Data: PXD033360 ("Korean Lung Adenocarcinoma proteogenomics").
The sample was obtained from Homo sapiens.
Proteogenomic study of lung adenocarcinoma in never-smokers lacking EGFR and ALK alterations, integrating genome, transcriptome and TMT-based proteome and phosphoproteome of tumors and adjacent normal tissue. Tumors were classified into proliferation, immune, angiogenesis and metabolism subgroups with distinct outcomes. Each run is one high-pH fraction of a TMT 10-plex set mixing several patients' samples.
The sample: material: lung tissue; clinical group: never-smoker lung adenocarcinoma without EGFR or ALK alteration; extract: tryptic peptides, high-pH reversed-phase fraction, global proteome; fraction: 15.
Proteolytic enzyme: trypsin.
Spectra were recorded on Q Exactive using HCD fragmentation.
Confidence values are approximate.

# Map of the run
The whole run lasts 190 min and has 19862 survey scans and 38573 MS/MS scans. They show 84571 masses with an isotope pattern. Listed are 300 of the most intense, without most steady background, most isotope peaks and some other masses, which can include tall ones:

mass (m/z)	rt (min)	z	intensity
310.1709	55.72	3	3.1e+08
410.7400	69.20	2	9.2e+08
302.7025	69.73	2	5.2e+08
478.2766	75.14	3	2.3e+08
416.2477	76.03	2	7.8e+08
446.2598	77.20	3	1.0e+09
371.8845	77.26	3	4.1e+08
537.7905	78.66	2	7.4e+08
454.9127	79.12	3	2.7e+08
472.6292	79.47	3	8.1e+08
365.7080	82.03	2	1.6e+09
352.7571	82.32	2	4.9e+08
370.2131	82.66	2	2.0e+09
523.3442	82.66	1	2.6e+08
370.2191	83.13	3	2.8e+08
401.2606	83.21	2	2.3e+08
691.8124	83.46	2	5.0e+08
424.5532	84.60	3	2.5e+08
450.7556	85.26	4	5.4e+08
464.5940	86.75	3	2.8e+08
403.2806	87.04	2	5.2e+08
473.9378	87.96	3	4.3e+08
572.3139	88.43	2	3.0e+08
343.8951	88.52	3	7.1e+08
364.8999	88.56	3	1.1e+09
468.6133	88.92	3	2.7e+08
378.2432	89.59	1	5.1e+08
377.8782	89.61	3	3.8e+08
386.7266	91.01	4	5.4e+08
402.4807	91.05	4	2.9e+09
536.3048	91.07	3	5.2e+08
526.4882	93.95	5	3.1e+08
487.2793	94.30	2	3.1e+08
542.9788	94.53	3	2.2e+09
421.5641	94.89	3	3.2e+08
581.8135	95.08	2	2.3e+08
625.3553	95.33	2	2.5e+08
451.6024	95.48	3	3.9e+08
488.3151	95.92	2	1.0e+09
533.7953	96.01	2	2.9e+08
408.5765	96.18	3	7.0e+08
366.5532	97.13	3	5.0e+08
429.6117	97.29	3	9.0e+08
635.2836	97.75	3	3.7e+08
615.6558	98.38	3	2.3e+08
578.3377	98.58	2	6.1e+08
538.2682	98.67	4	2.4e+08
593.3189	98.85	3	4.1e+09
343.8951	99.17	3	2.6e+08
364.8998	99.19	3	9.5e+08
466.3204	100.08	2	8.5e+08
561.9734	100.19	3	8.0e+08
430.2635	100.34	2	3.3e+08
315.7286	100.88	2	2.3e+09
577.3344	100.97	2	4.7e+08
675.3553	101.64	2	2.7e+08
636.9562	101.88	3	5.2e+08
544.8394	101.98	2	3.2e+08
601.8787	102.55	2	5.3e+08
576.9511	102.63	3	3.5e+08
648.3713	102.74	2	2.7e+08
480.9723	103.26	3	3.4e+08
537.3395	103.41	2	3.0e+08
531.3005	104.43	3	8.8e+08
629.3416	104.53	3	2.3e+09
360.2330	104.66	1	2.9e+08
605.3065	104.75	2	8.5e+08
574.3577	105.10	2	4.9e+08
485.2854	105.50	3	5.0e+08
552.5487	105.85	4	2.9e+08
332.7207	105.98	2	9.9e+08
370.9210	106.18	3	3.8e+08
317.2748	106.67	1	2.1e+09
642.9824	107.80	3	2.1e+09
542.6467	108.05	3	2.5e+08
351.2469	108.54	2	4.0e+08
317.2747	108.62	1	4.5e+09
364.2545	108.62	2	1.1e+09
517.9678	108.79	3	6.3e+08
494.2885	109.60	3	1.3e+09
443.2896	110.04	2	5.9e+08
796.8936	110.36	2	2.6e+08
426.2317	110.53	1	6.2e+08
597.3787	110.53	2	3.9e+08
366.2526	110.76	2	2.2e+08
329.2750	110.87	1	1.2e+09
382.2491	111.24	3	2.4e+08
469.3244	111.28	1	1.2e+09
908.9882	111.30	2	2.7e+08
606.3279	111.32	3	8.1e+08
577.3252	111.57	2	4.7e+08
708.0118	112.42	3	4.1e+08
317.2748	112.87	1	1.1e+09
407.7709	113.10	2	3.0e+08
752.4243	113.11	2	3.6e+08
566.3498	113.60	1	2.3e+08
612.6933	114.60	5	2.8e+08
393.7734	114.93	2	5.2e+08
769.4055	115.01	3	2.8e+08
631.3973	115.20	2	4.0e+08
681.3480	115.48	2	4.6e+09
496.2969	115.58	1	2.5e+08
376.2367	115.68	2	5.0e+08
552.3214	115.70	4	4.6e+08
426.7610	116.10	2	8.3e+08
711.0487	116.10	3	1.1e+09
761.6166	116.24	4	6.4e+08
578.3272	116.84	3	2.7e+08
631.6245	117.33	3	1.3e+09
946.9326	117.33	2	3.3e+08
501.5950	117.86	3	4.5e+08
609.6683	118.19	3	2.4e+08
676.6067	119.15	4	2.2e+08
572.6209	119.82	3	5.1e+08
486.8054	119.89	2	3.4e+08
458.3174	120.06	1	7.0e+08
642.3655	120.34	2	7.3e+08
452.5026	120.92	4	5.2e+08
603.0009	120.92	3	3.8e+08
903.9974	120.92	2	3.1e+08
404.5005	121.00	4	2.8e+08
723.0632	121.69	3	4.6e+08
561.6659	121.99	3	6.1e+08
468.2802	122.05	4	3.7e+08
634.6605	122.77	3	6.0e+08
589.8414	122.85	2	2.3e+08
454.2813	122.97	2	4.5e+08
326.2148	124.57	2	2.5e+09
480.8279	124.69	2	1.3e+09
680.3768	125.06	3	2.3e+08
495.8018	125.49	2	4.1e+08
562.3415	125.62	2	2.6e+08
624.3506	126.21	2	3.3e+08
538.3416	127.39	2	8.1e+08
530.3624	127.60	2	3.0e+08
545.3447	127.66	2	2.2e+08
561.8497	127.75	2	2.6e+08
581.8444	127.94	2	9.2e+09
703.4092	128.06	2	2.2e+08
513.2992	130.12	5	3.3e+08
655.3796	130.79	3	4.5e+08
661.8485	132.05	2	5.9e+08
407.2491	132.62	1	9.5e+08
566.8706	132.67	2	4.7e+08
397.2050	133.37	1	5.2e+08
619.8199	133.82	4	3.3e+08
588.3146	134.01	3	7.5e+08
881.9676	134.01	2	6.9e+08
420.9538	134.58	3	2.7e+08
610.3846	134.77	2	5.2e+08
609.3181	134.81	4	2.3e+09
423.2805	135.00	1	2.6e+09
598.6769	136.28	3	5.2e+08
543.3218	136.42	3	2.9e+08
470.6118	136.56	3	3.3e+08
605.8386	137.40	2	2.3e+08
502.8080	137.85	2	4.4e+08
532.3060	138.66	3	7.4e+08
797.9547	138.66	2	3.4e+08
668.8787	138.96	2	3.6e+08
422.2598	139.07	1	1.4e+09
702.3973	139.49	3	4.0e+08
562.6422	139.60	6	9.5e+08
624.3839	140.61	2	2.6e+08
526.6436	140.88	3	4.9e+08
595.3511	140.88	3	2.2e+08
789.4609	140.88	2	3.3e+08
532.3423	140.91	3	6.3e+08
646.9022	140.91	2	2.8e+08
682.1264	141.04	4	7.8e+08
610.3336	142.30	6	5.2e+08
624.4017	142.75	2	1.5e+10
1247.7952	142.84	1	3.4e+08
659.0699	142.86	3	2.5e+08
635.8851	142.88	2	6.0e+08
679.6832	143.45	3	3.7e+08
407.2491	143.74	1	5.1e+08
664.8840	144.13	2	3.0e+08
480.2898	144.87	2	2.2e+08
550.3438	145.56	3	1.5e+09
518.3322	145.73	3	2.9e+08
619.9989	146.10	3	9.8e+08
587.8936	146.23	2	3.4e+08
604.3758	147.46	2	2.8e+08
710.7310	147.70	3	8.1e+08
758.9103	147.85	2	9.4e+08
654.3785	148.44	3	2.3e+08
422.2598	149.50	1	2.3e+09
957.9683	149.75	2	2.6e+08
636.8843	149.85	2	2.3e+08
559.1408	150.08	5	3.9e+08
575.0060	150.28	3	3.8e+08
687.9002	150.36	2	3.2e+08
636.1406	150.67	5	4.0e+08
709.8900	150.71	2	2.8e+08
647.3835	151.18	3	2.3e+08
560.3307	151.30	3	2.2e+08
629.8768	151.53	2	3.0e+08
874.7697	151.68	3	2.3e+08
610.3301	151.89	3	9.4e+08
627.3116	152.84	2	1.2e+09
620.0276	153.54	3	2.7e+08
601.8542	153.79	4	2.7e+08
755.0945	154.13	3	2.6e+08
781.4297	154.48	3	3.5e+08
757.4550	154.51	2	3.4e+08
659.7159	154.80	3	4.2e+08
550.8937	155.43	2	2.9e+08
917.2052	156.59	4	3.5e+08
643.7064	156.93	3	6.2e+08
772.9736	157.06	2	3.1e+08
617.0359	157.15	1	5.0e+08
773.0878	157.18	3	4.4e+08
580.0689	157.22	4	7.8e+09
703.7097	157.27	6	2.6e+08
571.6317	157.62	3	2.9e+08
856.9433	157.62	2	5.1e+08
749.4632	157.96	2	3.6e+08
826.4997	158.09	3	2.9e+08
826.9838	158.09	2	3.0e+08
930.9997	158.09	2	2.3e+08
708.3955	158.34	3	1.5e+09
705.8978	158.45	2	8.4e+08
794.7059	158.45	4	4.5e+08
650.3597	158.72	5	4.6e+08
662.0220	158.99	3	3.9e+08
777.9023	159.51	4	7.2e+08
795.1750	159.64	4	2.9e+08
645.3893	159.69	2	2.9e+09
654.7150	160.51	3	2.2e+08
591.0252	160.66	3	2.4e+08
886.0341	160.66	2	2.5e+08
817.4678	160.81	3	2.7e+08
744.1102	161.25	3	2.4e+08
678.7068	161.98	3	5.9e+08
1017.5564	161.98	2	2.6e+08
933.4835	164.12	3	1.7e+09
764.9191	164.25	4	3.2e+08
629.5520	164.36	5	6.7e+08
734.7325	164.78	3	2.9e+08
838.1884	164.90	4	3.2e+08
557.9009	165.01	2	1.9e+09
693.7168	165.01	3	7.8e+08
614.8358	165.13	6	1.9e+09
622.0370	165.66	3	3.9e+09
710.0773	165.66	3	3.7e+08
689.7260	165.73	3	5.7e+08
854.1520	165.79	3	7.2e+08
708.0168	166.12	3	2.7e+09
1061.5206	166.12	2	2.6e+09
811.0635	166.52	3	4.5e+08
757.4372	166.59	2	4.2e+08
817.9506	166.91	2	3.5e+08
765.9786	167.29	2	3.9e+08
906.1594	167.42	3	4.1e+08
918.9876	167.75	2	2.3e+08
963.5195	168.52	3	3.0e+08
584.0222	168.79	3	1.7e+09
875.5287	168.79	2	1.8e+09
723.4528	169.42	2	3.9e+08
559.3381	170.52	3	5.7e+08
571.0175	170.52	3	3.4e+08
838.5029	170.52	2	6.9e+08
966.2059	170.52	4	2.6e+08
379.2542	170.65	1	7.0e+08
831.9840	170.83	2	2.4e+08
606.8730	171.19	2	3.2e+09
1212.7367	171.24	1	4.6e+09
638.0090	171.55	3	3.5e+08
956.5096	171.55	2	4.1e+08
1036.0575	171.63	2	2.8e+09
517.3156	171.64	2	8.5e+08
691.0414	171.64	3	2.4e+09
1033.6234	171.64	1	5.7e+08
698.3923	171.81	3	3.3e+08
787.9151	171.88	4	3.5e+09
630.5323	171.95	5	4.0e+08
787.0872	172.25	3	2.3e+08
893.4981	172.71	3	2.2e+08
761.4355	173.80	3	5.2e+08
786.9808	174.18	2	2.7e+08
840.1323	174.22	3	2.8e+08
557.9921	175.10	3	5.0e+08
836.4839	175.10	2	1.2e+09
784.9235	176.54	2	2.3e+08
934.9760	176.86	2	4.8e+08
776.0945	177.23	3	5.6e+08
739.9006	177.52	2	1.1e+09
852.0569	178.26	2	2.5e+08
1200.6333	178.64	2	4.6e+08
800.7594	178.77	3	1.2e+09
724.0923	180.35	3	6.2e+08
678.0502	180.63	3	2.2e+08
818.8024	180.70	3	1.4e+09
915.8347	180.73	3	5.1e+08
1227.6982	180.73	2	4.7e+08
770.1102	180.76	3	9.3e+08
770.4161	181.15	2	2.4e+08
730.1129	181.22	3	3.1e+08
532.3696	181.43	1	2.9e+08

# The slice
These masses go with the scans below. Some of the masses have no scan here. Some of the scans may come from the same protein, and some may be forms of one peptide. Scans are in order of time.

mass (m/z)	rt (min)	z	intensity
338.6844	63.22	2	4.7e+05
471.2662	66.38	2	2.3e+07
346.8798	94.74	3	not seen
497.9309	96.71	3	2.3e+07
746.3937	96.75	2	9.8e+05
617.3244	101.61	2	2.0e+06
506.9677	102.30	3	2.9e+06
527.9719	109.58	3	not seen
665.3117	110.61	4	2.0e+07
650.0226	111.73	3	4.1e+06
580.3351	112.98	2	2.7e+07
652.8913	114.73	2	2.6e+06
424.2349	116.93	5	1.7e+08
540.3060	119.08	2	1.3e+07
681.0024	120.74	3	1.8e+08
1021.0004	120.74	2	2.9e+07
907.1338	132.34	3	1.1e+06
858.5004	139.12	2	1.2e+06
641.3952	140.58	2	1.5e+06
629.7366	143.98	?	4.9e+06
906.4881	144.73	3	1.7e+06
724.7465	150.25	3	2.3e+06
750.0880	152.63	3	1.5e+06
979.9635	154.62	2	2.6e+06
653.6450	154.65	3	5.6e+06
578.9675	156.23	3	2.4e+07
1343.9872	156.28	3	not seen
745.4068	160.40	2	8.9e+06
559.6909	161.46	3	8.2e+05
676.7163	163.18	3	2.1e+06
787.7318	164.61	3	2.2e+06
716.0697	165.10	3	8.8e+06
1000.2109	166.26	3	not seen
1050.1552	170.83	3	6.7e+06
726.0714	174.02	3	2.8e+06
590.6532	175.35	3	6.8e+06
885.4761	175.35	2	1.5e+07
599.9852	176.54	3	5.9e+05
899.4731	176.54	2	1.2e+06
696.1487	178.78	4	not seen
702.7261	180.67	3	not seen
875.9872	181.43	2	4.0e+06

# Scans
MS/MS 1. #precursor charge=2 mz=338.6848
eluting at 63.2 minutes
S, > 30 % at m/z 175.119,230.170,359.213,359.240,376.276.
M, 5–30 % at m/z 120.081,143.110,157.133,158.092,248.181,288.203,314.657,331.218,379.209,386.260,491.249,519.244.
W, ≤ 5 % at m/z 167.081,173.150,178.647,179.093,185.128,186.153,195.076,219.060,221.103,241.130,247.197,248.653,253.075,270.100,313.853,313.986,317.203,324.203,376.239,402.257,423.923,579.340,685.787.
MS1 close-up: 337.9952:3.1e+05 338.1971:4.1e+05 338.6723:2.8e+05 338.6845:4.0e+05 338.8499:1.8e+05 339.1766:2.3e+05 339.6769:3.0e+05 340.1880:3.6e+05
Sequence: no reliable match

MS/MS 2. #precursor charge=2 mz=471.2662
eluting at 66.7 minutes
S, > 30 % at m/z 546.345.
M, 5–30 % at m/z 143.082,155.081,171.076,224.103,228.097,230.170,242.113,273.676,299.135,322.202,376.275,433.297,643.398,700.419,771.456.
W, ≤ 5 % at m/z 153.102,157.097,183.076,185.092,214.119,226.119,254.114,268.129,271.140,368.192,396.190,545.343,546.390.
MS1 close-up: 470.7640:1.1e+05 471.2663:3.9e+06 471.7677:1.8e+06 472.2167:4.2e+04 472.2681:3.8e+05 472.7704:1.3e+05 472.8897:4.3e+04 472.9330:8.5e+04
Sequence: (ac)-QPPGGSK(tmt)
Confidence: 90%
Not ruled out: nothing close
Protein: Morphogenetic neuropeptide (P69208)
Annotated peaks:
376.275,y1
771.456,y6
171.076,b1
268.129,b2
143.082,a1
230.170,whole tag

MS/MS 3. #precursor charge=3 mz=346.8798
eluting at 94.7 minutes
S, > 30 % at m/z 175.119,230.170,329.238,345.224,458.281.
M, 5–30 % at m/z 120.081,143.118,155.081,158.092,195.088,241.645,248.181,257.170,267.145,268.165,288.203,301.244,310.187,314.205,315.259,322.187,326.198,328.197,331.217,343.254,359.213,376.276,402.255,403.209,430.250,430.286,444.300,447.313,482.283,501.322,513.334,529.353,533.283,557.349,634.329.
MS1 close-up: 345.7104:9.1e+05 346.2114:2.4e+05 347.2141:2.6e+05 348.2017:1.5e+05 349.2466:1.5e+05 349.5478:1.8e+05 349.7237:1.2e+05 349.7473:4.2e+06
Sequence: (tmt)-VEVHGLR
Confidence: 99%
Not ruled out: nothing close
Protein: WD repeat-containing protein 81 (WDR81, Q562E7)
Annotated peaks:
175.119,y1
288.203,y2
345.224,y3
482.283,y4
241.645,y4^2+
329.238,b1
458.281,b2
557.349,b3
158.092,y1-17
328.197,y3-17
301.244,a1
430.286,a2
529.353,a3
195.088,int HG
230.170,whole tag

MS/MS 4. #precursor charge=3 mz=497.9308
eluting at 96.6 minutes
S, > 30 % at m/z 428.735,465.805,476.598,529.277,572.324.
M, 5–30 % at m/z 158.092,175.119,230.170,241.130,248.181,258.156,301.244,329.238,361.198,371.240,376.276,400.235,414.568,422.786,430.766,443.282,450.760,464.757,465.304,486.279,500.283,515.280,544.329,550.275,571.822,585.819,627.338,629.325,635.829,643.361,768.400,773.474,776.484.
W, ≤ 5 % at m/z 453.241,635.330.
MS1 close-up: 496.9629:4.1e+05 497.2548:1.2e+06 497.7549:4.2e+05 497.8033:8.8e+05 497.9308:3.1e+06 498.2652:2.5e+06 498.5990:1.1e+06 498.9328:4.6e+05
Sequence: (tmt)-VNEAREELM(ox)R
Confidence: 99%
Not ruled out: nothing close
Protein: ADP-ribosylation factor 1 (ARF1, P84077) (or a close relative)
Annotated peaks:
175.119,y1
329.238,b1
443.282,b2
572.324,b3
643.361,b4
400.235,b5^2+
464.757,b6^2+
529.277,b7^2+
585.819,b8^2+
158.092,y1-17
258.156,y2-64
371.240,y3-64
500.283,y4-64
629.325,y5-64
301.244,a1
544.329,a3
476.598,precursor-64^3+
230.170,whole tag

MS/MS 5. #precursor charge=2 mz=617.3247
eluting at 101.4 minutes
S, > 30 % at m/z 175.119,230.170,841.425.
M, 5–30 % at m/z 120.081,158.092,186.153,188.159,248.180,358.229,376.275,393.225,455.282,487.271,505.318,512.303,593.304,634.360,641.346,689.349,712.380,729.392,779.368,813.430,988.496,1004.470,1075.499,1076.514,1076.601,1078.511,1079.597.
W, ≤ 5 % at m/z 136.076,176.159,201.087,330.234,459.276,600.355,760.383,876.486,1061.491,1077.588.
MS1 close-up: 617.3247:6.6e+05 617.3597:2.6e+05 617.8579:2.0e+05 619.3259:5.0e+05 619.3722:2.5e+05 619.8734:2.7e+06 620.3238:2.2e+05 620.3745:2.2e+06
Sequence: (tmt)-PQGEAEFAR
Confidence: 99%
Not ruled out: nothing close
Protein: Alpha-actinin-1 (ACTN1, P12814)
Annotated peaks:
175.119,y1
393.225,y3
593.304,y5
779.368,y7
455.282,b2
512.303,b3
641.346,b4
712.380,b5
841.425,b6
988.496,b7
158.092,y1-17
813.430,a6
120.081,imm(F)
230.170,whole tag

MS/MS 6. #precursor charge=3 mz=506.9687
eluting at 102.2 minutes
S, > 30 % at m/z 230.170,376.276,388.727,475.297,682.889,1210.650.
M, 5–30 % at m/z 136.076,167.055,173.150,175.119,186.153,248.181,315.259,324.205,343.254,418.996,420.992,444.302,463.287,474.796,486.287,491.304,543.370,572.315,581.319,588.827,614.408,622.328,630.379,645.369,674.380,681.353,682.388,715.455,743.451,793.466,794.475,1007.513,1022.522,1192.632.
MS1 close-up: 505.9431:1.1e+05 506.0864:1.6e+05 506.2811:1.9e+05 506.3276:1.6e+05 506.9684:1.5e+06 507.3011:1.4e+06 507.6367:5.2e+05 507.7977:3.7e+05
Sequence: (tmt)-LTVAEERDK(tmt)
Confidence: 99%
Not ruled out: nothing close
Protein: Small ribosomal subunit protein eS4, Y isoform 1 (RPS4Y1, P22090)
Annotated peaks:
376.276,y1
491.304,y2
324.205,y3^2+
388.727,y4^2+
588.827,y8^2+
343.254,b1
444.302,b2
543.370,b3
614.408,b4
743.451,b5
572.315,b8^2+
630.379,y3-17
315.259,a1
715.455,a5
230.170,whole tag

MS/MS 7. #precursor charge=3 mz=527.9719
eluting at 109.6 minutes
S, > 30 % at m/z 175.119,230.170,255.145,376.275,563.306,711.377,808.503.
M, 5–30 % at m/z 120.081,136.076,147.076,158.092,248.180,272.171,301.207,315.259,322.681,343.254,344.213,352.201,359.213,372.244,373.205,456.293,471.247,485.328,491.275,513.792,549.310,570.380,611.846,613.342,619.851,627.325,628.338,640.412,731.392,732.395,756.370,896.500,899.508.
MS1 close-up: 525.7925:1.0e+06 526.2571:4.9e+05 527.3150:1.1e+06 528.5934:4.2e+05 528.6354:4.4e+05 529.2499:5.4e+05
Sequence: (tmt)-EEREPAIALAPR via the M+1 peak
Confidence: 99%
Not ruled out: nothing close
Protein: Fibronectin type III domain-containing protein 1 (FNDC1, Q4ZHG4)
Annotated peaks:
175.119,y1
272.171,y2
456.293,y4
640.412,y6
808.503,y8
611.846,y11^2+
359.213,b1
322.681,b3^2+
471.247,b6^2+
563.306,b8^2+
619.851,b9^2+
158.092,y1-17
255.145,y2-17
627.325,b3-17
756.370,b4-17
230.170,whole tag

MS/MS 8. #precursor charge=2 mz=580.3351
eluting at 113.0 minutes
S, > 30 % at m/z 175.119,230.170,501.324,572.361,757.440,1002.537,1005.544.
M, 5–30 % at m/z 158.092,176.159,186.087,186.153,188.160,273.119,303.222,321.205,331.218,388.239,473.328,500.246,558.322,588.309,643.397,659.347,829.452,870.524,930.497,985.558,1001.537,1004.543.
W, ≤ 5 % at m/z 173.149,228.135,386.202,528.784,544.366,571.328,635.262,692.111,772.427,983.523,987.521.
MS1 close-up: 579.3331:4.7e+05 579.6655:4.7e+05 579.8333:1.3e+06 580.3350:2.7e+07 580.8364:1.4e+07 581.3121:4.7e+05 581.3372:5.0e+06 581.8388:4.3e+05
Sequence: unassigned

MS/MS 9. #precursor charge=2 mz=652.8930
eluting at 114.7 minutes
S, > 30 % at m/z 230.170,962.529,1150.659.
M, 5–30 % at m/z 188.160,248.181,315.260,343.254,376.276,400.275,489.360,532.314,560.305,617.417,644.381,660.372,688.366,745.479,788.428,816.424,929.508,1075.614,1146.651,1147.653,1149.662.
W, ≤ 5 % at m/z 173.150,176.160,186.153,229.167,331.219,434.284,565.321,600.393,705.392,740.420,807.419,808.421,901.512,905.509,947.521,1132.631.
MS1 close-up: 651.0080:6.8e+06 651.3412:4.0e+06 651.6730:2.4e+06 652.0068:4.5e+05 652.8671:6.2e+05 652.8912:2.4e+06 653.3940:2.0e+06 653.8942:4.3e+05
Sequence: (tmt)-IGC(cam)QQLK(tmt)
Confidence: 99%
Not ruled out: nothing close
Protein: Tyrosine-protein phosphatase non-receptor type 7 (PTPN7, P35236) (or a close relative)
Annotated peaks:
376.276,y1
489.360,y2
617.417,y3
745.479,y4
905.509,y5
962.529,y6
343.254,b1
400.275,b2
560.305,b3
688.366,b4
816.424,b5
929.508,b6
600.393,y3-17
315.260,a1
532.314,a3
660.372,a4
788.428,a5
901.512,a6
644.381,precursor-17^2+
230.170,whole tag

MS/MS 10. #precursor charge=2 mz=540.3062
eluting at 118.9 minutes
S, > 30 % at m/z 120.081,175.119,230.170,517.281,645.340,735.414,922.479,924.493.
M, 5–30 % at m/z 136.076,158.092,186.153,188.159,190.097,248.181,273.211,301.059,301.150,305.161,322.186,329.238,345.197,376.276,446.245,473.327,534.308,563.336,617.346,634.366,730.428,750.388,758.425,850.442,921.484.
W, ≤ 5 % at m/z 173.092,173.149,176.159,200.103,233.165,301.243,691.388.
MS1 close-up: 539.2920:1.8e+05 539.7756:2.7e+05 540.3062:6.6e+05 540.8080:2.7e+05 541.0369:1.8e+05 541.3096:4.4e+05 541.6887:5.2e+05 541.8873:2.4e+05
Sequence: (tmt)-DTAQIFR
Confidence: 99%
Not ruled out: nothing close
Protein: HLA class I histocompatibility antigen, alpha chain E (HLA-E, P13747)
Annotated peaks:
175.119,y1
322.186,y2
634.366,y5
735.414,y6
345.197,b1
446.245,b2
517.281,b3
645.340,b4
758.425,b5
158.092,y1-17
305.161,y2-17
617.346,y5-17
730.428,a5
173.092,int TA
200.103,int AQ
301.150,int TAQ
120.081,imm(F)
230.170,whole tag

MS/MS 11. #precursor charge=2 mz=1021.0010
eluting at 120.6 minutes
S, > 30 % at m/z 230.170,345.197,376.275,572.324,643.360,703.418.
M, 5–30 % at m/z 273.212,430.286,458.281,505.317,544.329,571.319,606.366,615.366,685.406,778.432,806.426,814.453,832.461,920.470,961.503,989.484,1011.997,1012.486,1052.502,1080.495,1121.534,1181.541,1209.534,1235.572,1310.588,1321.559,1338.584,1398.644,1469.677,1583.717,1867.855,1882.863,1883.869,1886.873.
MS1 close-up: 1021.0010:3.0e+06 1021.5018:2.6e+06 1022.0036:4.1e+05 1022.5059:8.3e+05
Sequence: (tmt)-DINAYNC(cam)EEPTEK(tmt)
Confidence: 99%
Not ruled out: nothing close
Protein: Peroxiredoxin-6 (PRDX6, P30041)
Annotated peaks:
376.275,y1
505.317,y2
606.366,y3
703.418,y4
832.461,y5
961.503,y6
1121.534,y7
1235.572,y8
1398.644,y9
1469.677,y10
1583.717,y11
345.197,b1
458.281,b2
572.324,b3
643.360,b4
806.426,b5
920.470,b6
1080.495,b7
1209.534,b8
1338.584,b9
685.406,y4-18
814.453,y5-18
1321.559,b9-17
430.286,a2
544.329,a3
615.366,a4
778.432,a5
1052.502,a7
1181.541,a8
1310.588,a9
1011.997,precursor-18^2+
1012.486,precursor-17^2+
230.170,whole tag

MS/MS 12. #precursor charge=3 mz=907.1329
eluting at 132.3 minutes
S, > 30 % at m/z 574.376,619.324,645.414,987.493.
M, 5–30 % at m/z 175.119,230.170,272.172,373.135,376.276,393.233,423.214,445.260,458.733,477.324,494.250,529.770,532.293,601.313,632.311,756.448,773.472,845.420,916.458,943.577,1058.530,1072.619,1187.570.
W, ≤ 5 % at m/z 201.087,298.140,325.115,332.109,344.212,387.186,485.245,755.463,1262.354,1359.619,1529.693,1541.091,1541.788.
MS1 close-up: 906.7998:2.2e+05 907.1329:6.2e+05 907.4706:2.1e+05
Sequence: (tmt)-NTSSPEAAAEGDSTVEGLQAPTK(tmt) via the M+1 peak
Confidence: 99%
Not ruled out: nothing close
Protein: WD repeat- and FYVE domain-containing protein 4 (WDFY4, Q6ZS81)
Annotated peaks:
376.276,y1
477.324,y2
574.376,y3
645.414,y4
773.472,y5
943.577,y7
1072.619,y8
344.212,b1
445.260,b2
532.293,b3
619.324,b4
845.420,b6
916.458,b7
987.493,b8
1058.530,b9
1187.570,b10
1359.619,b12
755.463,y5-18
756.448,y5-17
601.313,b4-18
1529.693,b14-18
201.087,int EA
298.140,int PEA
373.135,int AEGD
387.186,int TVEG
230.170,whole tag

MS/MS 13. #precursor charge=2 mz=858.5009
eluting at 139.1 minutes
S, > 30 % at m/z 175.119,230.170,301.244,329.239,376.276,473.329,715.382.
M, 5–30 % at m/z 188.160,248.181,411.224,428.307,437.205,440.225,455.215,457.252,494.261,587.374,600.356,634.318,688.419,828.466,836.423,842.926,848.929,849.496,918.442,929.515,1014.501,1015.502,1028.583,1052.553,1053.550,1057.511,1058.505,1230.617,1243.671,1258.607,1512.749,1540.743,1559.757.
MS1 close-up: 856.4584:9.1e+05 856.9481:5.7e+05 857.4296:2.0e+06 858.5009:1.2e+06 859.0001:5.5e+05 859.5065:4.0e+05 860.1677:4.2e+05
Sequence: (tmt)-VVGDDLTVTNPK(tmt)
Confidence: 99%
Not ruled out: nothing close
Protein: Alpha-enolase (ENO1, P06733)
Annotated peaks:
376.276,y1
473.329,y2
587.374,y3
688.419,y4
329.239,b1
428.307,b2
600.356,b4
715.382,b5
828.466,b6
929.515,b7
1028.583,b8
1243.671,b10
301.244,a1
849.496,precursor-18^2+
230.170,whole tag

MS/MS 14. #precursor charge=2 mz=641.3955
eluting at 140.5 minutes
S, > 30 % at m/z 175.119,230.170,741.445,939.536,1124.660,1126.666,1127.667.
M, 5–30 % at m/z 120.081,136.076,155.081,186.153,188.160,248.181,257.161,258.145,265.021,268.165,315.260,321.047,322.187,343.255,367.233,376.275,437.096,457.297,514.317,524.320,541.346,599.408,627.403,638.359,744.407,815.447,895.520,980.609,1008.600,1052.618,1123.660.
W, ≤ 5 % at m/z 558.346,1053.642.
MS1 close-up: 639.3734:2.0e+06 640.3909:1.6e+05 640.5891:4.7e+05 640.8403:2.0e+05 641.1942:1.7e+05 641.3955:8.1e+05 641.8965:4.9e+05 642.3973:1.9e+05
Sequence: (tmt)-LGGGLNPGLVR
Confidence: 99%
Not ruled out: nothing close
Protein: WD repeat-containing protein 81 (WDR81, Q562E7)
Annotated peaks:
175.119,y1
541.346,y5
939.536,y10
343.255,b1
457.297,b3
514.317,b4
627.403,b5
741.445,b6
895.520,b8
1008.600,b9
257.161,y2-17
524.320,y5-17
638.359,y6-17
315.260,a1
599.408,a5
980.609,a9
268.165,int PGL
367.233,int PGLV
230.170,whole tag

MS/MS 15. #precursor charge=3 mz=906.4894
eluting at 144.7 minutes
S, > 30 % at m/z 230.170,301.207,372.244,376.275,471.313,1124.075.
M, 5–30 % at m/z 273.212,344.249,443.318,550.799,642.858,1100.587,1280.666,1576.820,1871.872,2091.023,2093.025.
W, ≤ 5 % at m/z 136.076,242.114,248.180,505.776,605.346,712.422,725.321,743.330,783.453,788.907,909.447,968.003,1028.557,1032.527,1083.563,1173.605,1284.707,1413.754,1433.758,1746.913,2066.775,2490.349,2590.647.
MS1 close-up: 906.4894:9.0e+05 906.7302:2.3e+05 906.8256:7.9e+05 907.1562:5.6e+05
Sequence: (tmt)-AAVPSGASTGIYEALELRD(-h2o)NDK(tmt)
Confidence: 55%
Not ruled out: (tmt)-AAVPSGASTGIYEALE(-h2o)LRDNDK(tmt) (confidence 35%)
The site of the modification is ambiguous.
Protein: Alpha-enolase (ENO1, P06733)
Annotated peaks (best match):
376.275,y1
605.346,y3
1100.587,y7
550.799,y7^2+
1284.707,y9
642.858,y9^2+
1413.754,y10
1576.820,y11
788.907,y11^2+
968.003,y15^2+
1124.075,y19^2+
1173.605,y20^2+
301.207,b1
372.244,b2
471.313,b3
712.422,b6
783.453,b7
1028.557,b10
1433.758,b13
1746.913,b16
1083.563,y7-17
273.212,a1
344.249,a2
443.318,a3
242.114,int PSG
136.076,imm(Y)
230.170,whole tag

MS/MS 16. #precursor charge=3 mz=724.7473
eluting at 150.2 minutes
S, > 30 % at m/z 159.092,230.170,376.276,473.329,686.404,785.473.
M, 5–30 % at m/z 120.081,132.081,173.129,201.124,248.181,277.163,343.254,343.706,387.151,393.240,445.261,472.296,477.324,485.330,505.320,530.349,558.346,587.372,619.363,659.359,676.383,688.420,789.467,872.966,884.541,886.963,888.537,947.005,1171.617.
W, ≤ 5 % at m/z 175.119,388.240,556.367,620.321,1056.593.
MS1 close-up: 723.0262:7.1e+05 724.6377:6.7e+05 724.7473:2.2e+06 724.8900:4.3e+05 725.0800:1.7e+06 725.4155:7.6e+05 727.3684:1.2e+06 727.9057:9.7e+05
Relative to scan 13, the neutral mass is about 456.23 Da heavier. Recurring here: scan 13's y1, y2, y3 and y4. Moved by the same mass: that scan's b1 to 785.473 (b6 here), b2 to 884.541 (b7 here), b4 to 1056.593 (b9 here), b5 to 1171.617 (b10 here).
Sequence: (tmt)-SAGIQVVGDDLTVTNPK(tmt)
Confidence: 99%
Not ruled out: nothing close
Protein: Alpha-enolase (ENO1, P06733)
Annotated peaks:
376.276,y1
473.329,y2
587.372,y3
688.420,y4
888.537,y6
388.240,b2
445.261,b3
558.346,b4
686.404,b5
785.473,b6
884.541,b7
1056.593,b9
1171.617,b10
530.349,a4
173.129,int TV-28
201.124,int TV
387.151,int VGDD
230.170,whole tag

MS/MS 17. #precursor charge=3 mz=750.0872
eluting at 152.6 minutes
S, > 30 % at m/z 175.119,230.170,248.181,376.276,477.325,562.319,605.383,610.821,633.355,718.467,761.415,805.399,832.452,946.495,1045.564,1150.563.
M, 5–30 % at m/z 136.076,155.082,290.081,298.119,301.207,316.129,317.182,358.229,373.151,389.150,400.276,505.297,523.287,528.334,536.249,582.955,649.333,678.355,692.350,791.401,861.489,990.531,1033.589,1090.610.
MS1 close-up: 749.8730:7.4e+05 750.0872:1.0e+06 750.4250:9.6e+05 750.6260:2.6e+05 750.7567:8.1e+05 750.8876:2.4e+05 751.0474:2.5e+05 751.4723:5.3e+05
Sequence: (tmt)-QFGAQANVIGPW(diox)IQTK(tmt)
Confidence: 90%
Not ruled out: nothing close
Protein: Alpha-actinin-1 (ACTN1, P12814)
Annotated peaks:
376.276,y1
477.325,y2
605.383,y3
718.467,y4
1033.589,y6
1090.610,y7
358.229,b1
505.297,b2
562.319,b3
633.355,b4
761.415,b5
832.452,b6
946.495,b7
1045.564,b8
155.082,int GP
316.129,int PW(diox)
373.151,int GPW(diox)
230.170,whole tag

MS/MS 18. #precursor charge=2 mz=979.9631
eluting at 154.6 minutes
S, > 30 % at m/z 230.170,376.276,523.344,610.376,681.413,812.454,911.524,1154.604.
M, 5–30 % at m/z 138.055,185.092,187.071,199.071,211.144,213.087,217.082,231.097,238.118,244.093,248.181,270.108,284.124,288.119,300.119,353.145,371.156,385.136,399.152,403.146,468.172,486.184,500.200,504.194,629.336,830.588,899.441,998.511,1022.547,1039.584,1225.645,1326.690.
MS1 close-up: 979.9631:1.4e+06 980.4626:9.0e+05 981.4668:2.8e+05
Sequence: ETADTDTADQVMASFK(tmt)
Confidence: 99%
Not ruled out: nothing close
Protein: Alpha-actinin-1 (ACTN1, P12814)
Annotated peaks:
376.276,y1
523.344,y2
610.376,y3
681.413,y4
812.454,y5
911.524,y6
1039.584,y7
1154.604,y8
1225.645,y9
1326.690,y10
231.097,b2
1022.547,y7-17
213.087,b2-18
284.124,b3-18
399.152,b4-18
500.200,b5-18
187.071,int AD
199.071,int DT-18
217.082,int DT
244.093,int DQ
270.108,int TAD-18
288.119,int TAD
403.146,int ADTD
230.170,whole tag

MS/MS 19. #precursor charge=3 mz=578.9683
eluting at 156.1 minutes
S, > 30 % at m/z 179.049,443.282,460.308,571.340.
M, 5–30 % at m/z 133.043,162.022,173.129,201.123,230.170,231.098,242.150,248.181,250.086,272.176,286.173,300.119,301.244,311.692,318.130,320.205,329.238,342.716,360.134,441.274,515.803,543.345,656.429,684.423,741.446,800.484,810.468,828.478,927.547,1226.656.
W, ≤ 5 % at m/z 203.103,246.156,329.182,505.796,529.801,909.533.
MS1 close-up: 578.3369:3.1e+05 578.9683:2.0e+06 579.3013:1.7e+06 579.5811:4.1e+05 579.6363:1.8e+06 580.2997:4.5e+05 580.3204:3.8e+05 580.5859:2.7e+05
Sequence: (tmt)-VNQIGSVTESLQAC(cam)
Confidence: 70%
Not ruled out: (tmt)-VNQIGSVTESIQAC(cam) (confidence 25%)
Mass alone cannot separate the I and L versions.
Protein: Alpha-enolase (ENO1, P06733) (or a close relative)
Annotated peaks (best match):
179.049,y1
250.086,y2
329.238,b1
443.282,b2
571.340,b3
684.423,b4
741.446,b5
828.478,b6
927.547,b7
360.134,y3-18
810.468,b6-18
909.533,b7-18
1226.656,b10-18
301.244,a1
543.345,a3
656.429,a4
800.484,a6
173.129,int VT-28
201.123,int VT
203.103,int TE-28
231.098,int TE
242.150,int QI
300.119,int TES-18
318.130,int TES
329.182,int SLQ
133.043,imm(C(cam))
230.170,whole tag

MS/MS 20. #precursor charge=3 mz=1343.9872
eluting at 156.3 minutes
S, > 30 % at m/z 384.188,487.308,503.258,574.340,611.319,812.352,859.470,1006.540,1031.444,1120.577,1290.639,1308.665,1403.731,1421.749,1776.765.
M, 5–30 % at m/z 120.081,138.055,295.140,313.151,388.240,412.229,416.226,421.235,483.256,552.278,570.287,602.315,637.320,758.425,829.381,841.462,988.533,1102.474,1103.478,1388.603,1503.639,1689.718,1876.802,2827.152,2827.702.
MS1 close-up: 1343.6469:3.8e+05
Sequence: (tmt)-SAVSPSTFNTSIPTNAVSVVSSVDSAQASDM(ox)GGESPGSR via the M+1 peak
Confidence: 75%
Not ruled out: (tmt)-SAVSPSTFNTSIP(ox)TNAVSVVSSVDSAQASDMGGESPGSR via the M+1 peak (confidence 5%)
The site of the modification is ambiguous.
Protein: Lipopolysaccharide-responsive and beige-like anchor protein (LRBA, P50851)
Annotated peaks (best match):
416.226,y4
503.258,y5
388.240,b2
487.308,b3
574.340,b4
758.425,b6
859.470,b7
1006.540,b8
1120.577,b9
1308.665,b11
1421.749,b12
829.381,y9-64
1031.444,y11-64
1102.474,y12-64
1388.603,y15-64
1503.639,y16-64
1776.765,y19-64
841.462,b7-18
988.533,b8-18
1403.731,b12-18
295.140,int PTN-18
313.151,int PTN
384.188,int PTNA
483.256,int PTNAV
570.287,int PTNAVS
120.081,imm(F)
1103.478,y12-64 M+1

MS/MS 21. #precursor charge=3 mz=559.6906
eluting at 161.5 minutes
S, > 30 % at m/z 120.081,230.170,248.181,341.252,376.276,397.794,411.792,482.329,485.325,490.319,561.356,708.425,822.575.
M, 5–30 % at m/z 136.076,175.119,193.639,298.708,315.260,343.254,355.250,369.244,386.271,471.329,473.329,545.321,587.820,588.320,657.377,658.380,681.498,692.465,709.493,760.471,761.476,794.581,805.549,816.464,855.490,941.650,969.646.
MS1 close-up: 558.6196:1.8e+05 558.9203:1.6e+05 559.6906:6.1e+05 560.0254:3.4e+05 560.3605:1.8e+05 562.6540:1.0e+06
Sequence: (tmt)-RIPILFFANK(tmt)
Confidence: 99%
Not ruled out: nothing close
Protein: ADP-ribosylation factor-like protein 6 (ARL6, Q9H0F7)
Annotated peaks:
376.276,y1
490.319,y2
561.356,y3
708.425,y4
855.490,y5
386.271,b1
193.639,b1^2+
298.708,b3^2+
709.493,b4
355.250,b4^2+
822.575,b5
411.792,b5^2+
969.646,b6
485.325,b6^2+
482.329,b2-17
692.465,b4-17
805.549,b5-17
681.498,a4
794.581,a5
941.650,a6
120.081,imm(F)
230.170,whole tag

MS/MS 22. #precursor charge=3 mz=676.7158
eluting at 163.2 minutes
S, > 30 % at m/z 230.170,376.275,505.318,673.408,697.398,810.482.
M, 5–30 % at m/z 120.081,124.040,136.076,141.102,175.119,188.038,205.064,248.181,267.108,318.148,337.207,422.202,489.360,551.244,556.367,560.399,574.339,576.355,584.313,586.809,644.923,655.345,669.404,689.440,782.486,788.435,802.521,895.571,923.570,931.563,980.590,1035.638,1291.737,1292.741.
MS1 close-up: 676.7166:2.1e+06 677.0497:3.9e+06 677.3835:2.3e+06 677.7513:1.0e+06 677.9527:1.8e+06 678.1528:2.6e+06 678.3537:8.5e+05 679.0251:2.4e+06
Sequence: NRELAILLGM(ox)LDPAEK(tmt)
Confidence: 99%
Not ruled out: nothing close
Protein: Peroxiredoxin-6 (PRDX6, P30041)
Annotated peaks:
376.275,y1
505.318,y2
576.355,y3
673.408,y4
337.207,y4^2+
788.435,y5
584.313,b5
697.398,b6
810.482,b7
923.570,b8
980.590,b9
1291.737,b12-64
669.404,a6
782.486,a7
895.571,a8
205.064,int GM(ox)
318.148,int LGM(ox)
230.170,whole tag
1292.741,b12-64 M+1

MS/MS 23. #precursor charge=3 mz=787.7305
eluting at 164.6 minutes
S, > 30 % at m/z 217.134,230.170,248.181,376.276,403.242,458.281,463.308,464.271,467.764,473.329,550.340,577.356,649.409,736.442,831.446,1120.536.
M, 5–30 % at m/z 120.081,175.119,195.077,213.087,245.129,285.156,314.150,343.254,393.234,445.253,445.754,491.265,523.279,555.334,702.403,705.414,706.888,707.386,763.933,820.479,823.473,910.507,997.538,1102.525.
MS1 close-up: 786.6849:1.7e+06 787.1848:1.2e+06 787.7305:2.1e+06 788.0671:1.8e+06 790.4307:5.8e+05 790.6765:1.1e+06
Sequence: (tmt)-LDPFESSDPFSSSSVSSK(tmt)
Confidence: 99%
Not ruled out: nothing close
Protein: Epidermal growth factor receptor substrate 15-like 1 (EPS15L1, Q9UBC2)
Annotated peaks:
376.276,y1
463.308,y2
550.340,y3
649.409,y4
736.442,y5
823.473,y6
910.507,y7
997.538,y8
343.254,b1
458.281,b2
555.334,b3
702.403,b4
831.446,b5
1120.536,b8
1102.525,b8-18
213.087,int DP
217.134,int PF-28
245.129,int PF
120.081,imm(F)
230.170,whole tag

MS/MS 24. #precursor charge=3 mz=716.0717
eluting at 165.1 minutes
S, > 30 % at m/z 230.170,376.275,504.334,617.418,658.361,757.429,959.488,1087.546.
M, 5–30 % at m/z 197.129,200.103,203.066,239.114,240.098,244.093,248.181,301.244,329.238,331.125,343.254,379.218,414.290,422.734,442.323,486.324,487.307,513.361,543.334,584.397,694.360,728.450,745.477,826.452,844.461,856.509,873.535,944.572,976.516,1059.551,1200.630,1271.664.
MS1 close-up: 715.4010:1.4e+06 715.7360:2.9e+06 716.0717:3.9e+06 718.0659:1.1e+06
Sequence: (tmt)-LAEDVSDQLAQQLQK(tmt) via the M+2 peak
Confidence: 99%
Not ruled out: nothing close
Protein: WD repeat- and FYVE domain-containing protein 4 (WDFY4, Q6ZS81)
Annotated peaks:
376.275,y1
504.334,y2
617.418,y3
745.477,y4
873.535,y5
944.572,y6
343.254,b1
414.290,b2
543.334,b3
658.361,b4
757.429,b5
844.461,b6
959.488,b7
1087.546,b8
1200.630,b9
1271.664,b10
486.324,y2-18
487.307,y2-17
728.450,y4-17
856.509,y5-17
826.452,b6-18
1059.551,a8
200.103,int AQ
203.066,int SD
244.093,int DQ
331.125,int SDQ
230.170,whole tag

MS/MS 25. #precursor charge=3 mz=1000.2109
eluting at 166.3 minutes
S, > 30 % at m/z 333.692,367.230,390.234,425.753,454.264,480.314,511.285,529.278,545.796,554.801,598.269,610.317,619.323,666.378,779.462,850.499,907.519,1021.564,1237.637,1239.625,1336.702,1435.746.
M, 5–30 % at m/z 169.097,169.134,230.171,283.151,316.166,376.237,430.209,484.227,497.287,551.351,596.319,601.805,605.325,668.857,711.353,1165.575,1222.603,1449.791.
Sequence: (tmt)-HIADLAGNSEVILPVPAFNVINGGSHAG
Confidence: 90%
Not ruled out: nothing close
Protein: Alpha-enolase (ENO1, P06733)
Annotated peaks:
367.230,b1
480.314,b2
551.351,b3
666.378,b4
333.692,b4^2+
779.462,b5
390.234,b5^2+
850.499,b6
425.753,b6^2+
907.519,b7
454.264,b7^2+
1021.564,b8
511.285,b8^2+
554.801,b9^2+
1237.637,b10
619.323,b10^2+
1336.702,b11
668.857,b11^2+
1449.791,b12
1222.603,y13-18
545.796,b9-18^2+
610.317,b10-18^2+
169.097,int PA
316.166,int PAF
430.209,int PAFN
529.278,int PAFNV
230.171,whole tag

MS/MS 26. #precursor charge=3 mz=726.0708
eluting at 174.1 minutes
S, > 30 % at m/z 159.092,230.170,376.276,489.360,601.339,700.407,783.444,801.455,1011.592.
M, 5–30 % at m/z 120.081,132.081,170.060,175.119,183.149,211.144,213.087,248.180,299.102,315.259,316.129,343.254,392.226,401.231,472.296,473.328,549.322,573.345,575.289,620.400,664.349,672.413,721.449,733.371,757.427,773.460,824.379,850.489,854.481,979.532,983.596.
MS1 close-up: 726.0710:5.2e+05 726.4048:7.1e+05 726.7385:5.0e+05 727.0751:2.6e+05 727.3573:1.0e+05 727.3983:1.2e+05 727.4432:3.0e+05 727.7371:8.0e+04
Sequence: (tmt)-IEEVTPLWEETMLK(tmt)
Confidence: 99%
Not ruled out: nothing close
Protein: WD repeat- and FYVE domain-containing protein 4 (WDFY4, Q6ZS81)
Annotated peaks:
376.276,y1
489.360,y2
620.400,y3
721.449,y4
850.489,y5
979.532,y6
343.254,b1
472.296,b2
601.339,b3
700.407,b4
801.455,b5
1011.592,b7
783.444,b5-18
315.259,a1
573.345,a3
672.413,a4
773.460,a5
983.596,a7
183.149,int PL-28
211.144,int PL
316.129,int WE
159.092,imm(W)
230.170,whole tag

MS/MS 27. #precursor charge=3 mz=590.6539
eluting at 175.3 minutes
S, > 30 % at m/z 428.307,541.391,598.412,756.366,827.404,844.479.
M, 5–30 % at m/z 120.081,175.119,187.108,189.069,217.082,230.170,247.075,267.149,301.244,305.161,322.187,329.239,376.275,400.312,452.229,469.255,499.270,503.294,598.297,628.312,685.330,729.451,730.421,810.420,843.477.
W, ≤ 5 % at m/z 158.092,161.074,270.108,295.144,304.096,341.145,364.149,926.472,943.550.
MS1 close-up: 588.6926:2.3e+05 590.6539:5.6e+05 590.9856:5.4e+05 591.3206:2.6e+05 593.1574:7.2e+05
Sequence: (tmt)-VVIGMDVAASEFFR
Confidence: 99%
Not ruled out: nothing close
Protein: Alpha-enolase (ENO1, P06733)
Annotated peaks:
175.119,y1
322.187,y2
469.255,y3
598.297,y4
685.330,y5
756.366,y6
827.404,y7
926.472,y8
329.239,b1
428.307,b2
541.391,b3
598.412,b4
729.451,b5
844.479,b6
943.550,b7
158.092,y1-17
305.161,y2-17
452.229,y3-17
301.244,a1
400.312,a2
161.074,int GM-28
189.069,int GM
217.082,int SE
247.075,int MD
267.149,int FF-28
295.144,int FF
304.096,int GMD
364.149,int SEF
120.081,imm(F)
230.170,whole tag

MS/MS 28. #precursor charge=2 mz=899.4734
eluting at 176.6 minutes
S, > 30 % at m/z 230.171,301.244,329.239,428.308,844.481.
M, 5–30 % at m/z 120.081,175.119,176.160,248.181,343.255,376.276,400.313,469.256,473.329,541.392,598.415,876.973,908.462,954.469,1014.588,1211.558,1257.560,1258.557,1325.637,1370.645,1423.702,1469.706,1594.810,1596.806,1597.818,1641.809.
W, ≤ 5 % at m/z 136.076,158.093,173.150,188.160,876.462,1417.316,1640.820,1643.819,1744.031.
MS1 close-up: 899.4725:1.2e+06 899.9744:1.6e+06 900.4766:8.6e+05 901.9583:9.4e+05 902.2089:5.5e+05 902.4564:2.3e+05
Relative to scan 27, this peptide measures about 27.99 Da heavier. The peaks in common include scan 27's b1, b2, b3, b4, b6, y1 and y3. Shifted by that mass: that scan's y8 to 954.469.
Sequence: (tmt)-VVIGMDVAAS(fo)EFFR
Confidence: 85%
Not ruled out: nothing close
Protein: Alpha-enolase (ENO1, P06733)
Annotated peaks:
175.119,y1
469.256,y3
954.469,y8
1257.560,y11
1370.645,y12
1469.706,y13
329.239,b1
428.308,b2
541.392,b3
598.415,b4
844.481,b6
1014.588,b8
158.093,y1-17
301.244,a1
400.313,a2
120.081,imm(F)
230.171,whole tag

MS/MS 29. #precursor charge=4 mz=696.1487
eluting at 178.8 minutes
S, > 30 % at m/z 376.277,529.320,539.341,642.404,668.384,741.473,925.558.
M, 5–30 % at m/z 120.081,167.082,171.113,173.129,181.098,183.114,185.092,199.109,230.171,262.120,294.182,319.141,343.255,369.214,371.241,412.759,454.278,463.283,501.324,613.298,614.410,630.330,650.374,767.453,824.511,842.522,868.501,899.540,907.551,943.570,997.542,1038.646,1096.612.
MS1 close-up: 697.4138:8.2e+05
Sequence: (tmt)-LGEIVTTIPTIGFNVETVEYK(tmt)
Confidence: 99%
Not ruled out: nothing close
Protein: ADP-ribosylation factor 1 (ARF1, P84077) (or a close relative)
Annotated peaks:
376.277,y1
539.341,y2
668.384,y3
767.453,y4
868.501,y5
997.542,y6
1096.612,y7
343.255,b1
529.320,b3
642.404,b4
741.473,b5
842.522,b6
943.570,b7
650.374,y3-18
824.511,b6-18
925.558,b7-18
1038.646,b8-18
501.324,a3
614.410,a4
171.113,int IG
181.098,int PT-18
199.109,int PT
262.120,int FN
319.141,int GFN
369.214,int PTIG
630.330,int PTIGFN
120.081,imm(F)
230.171,whole tag

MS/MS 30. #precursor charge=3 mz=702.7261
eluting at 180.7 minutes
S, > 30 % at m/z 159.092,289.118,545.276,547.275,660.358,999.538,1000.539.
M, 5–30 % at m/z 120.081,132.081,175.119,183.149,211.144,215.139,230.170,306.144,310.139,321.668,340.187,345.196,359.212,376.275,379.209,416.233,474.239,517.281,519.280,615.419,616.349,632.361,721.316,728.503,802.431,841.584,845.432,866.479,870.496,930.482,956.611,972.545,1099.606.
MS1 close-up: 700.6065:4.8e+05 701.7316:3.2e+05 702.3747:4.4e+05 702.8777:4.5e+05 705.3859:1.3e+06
Sequence: (tmt)-DEAPPPDAQDLITLLLR
Confidence: 99%
Not ruled out: nothing close
Protein: Microtubule-associated serine/threonine-protein kinase 4 (MAST4, O15021)
Annotated peaks:
175.119,y1
615.419,y5
728.503,y6
841.584,y7
956.611,y8
345.196,b1
474.239,b2
545.276,b3
517.281,a3
310.139,int PPD
230.170,whole tag

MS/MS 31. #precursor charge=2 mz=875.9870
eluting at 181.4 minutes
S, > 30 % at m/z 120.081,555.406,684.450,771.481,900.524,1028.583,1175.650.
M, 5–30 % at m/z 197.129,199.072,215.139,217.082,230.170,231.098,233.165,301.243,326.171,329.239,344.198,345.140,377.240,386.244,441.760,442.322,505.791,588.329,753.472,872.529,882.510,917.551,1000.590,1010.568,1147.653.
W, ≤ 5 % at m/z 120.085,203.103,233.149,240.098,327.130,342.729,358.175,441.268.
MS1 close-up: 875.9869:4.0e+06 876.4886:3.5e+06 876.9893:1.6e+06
Sequence: (tmt)-VLLESEQFLTELT
Confidence: 99%
Not ruled out: nothing close
Protein: Signal recognition particle 14 kDa protein (SRP14, P37108)
Annotated peaks:
233.149,y2
329.239,b1
442.322,b2
555.406,b3
684.450,b4
771.481,b5
900.524,b6
1028.583,b7
1175.650,b8
215.139,y2-18
753.472,b5-18
882.510,b6-18
1010.568,b7-18
301.243,a1
872.529,a6
1000.590,a7
1147.653,a8
199.072,int ES-18
203.103,int TE-28
217.082,int ES
231.098,int TE
327.130,int SEQ-18
345.140,int SEQ
120.081,imm(F)
230.170,whole tag

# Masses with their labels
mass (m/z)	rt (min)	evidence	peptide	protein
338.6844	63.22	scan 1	unknown	-
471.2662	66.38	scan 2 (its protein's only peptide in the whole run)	(ac)-QPPGGSK(tmt)	Morphogenetic neuropeptide (P69208) (rests on one peptide)
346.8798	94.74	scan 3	(tmt)-VEVHGLR	WDR81
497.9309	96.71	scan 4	(tmt)-VNEAREELM(ox)R	ARF1 (or a close relative)
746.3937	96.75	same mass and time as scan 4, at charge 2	(tmt)-VNEAREELM(ox)R	ARF1 (or a close relative)
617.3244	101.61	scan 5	(tmt)-PQGEAEFAR	ACTN1
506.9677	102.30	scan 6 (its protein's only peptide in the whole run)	(tmt)-LTVAEERDK(tmt)	RPS4Y1 (rests on one peptide)
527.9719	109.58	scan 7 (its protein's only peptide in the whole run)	(tmt)-EEREPAIALAPR via the M+1 peak	FNDC1 (rests on one peptide)
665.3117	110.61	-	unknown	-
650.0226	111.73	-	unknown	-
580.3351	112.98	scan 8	unknown	-
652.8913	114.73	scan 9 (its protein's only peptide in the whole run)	(tmt)-IGC(cam)QQLK(tmt)	PTPN7 (or a close relative) (rests on one peptide)
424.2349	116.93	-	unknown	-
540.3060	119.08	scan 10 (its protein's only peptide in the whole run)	(tmt)-DTAQIFR	HLA-E (rests on one peptide)
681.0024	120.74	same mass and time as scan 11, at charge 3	(tmt)-DINAYNC(cam)EEPTEK(tmt)	PRDX6
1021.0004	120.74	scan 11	(tmt)-DINAYNC(cam)EEPTEK(tmt)	PRDX6
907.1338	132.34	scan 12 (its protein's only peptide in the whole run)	(tmt)-NTSSPEAAAEGDSTVEGLQAPTK(tmt) via the M+1 peak	WDFY4 (rests on one peptide)
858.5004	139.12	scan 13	(tmt)-VVGDDLTVTNPK(tmt)	ENO1
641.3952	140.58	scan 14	(tmt)-LGGGLNPGLVR	WDR81
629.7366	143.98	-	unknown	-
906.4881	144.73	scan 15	(tmt)-AAVPSGASTGIYEALELRD(-h2o)NDK(tmt) (site uncertain)	ENO1
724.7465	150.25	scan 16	(tmt)-SAGIQVVGDDLTVTNPK(tmt)	ENO1
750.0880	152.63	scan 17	(tmt)-QFGAQANVIGPW(diox)IQTK(tmt)	ACTN1
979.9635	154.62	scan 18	ETADTDTADQVMASFK(tmt)	ACTN1
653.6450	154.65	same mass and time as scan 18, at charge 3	ETADTDTADQVMASFK(tmt)	ACTN1
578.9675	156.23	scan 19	(tmt)-VNQIGSVTESLQAC(cam) (I or L uncertain)	ENO1 (or a close relative)
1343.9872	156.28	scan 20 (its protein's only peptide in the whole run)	(tmt)-SAVSPSTFNTSIPTNAVSVVSSVDSAQASDM(ox)GGESPGSR via the M+1 peak (site uncertain)	LRBA (rests on one peptide)
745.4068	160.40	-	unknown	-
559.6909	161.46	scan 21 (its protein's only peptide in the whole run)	(tmt)-RIPILFFANK(tmt)	ARL6 (rests on one peptide)
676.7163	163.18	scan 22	NRELAILLGM(ox)LDPAEK(tmt)	PRDX6
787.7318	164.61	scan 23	(tmt)-LDPFESSDPFSSSSVSSK(tmt)	EPS15L1
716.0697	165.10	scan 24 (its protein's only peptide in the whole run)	(tmt)-LAEDVSDQLAQQLQK(tmt) via the M+2 peak	WDFY4 (rests on one peptide)
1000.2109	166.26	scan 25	(tmt)-HIADLAGNSEVILPVPAFNVINGGSHAG	ENO1
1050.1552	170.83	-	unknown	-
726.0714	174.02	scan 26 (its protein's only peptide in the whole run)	(tmt)-IEEVTPLWEETMLK(tmt)	WDFY4 (rests on one peptide)
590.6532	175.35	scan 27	(tmt)-VVIGMDVAASEFFR	ENO1
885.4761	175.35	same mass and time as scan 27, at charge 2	(tmt)-VVIGMDVAASEFFR	ENO1
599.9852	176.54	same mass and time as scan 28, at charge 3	(tmt)-VVIGMDVAAS(fo)EFFR	ENO1
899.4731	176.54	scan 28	(tmt)-VVIGMDVAAS(fo)EFFR	ENO1
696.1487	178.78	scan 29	(tmt)-LGEIVTTIPTIGFNVETVEYK(tmt)	ARF1 (or a close relative)
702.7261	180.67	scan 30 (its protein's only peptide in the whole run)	(tmt)-DEAPPPDAQDLITLLLR	MAST4 (rests on one peptide)
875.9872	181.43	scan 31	(tmt)-VLLESEQFLTELT	SRP14

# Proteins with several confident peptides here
- Scans 3 and 14: 2 peptides of WD repeat-containing protein 81 (WDR81, Q562E7). These scans cover residues 105-111 and 1780-1790 of its 1941 residues.
- Scans 4 and 29: 2 peptides of ADP-ribosylation factor 1 (ARF1, P84077). These scans cover residues 39-59 and 100-109 of its 181 residues. Each could also come from a close relative.
- Scans 5, 17 and 18: 3 peptides of Alpha-actinin-1 (ACTN1, P12814). These scans cover residues 634-649, 786-794 and 819-834 of its 892 residues.
- Scans 11 and 22: 2 peptides of Peroxiredoxin-6 (PRDX6, P30041). These scans cover residues 85-97 and 107-122 of its 224 residues.
- Scans 12, 24 and 26: 3 peptides of WD repeat- and FYVE domain-containing protein 4 (WDFY4, Q6ZS81). These scans cover residues 95-109, 1844-1866 and 2156-2169 of its 3184 residues.
- Scans 13, 15, 16, 19, 25, 27 and 28: 6 peptides of Alpha-enolase (ENO1, P06733). These scans cover residues 33-54, 133-160, 240-253, 310-326 and 344-357 of its 434 residues. 1 of the peptides could also come from a close relative.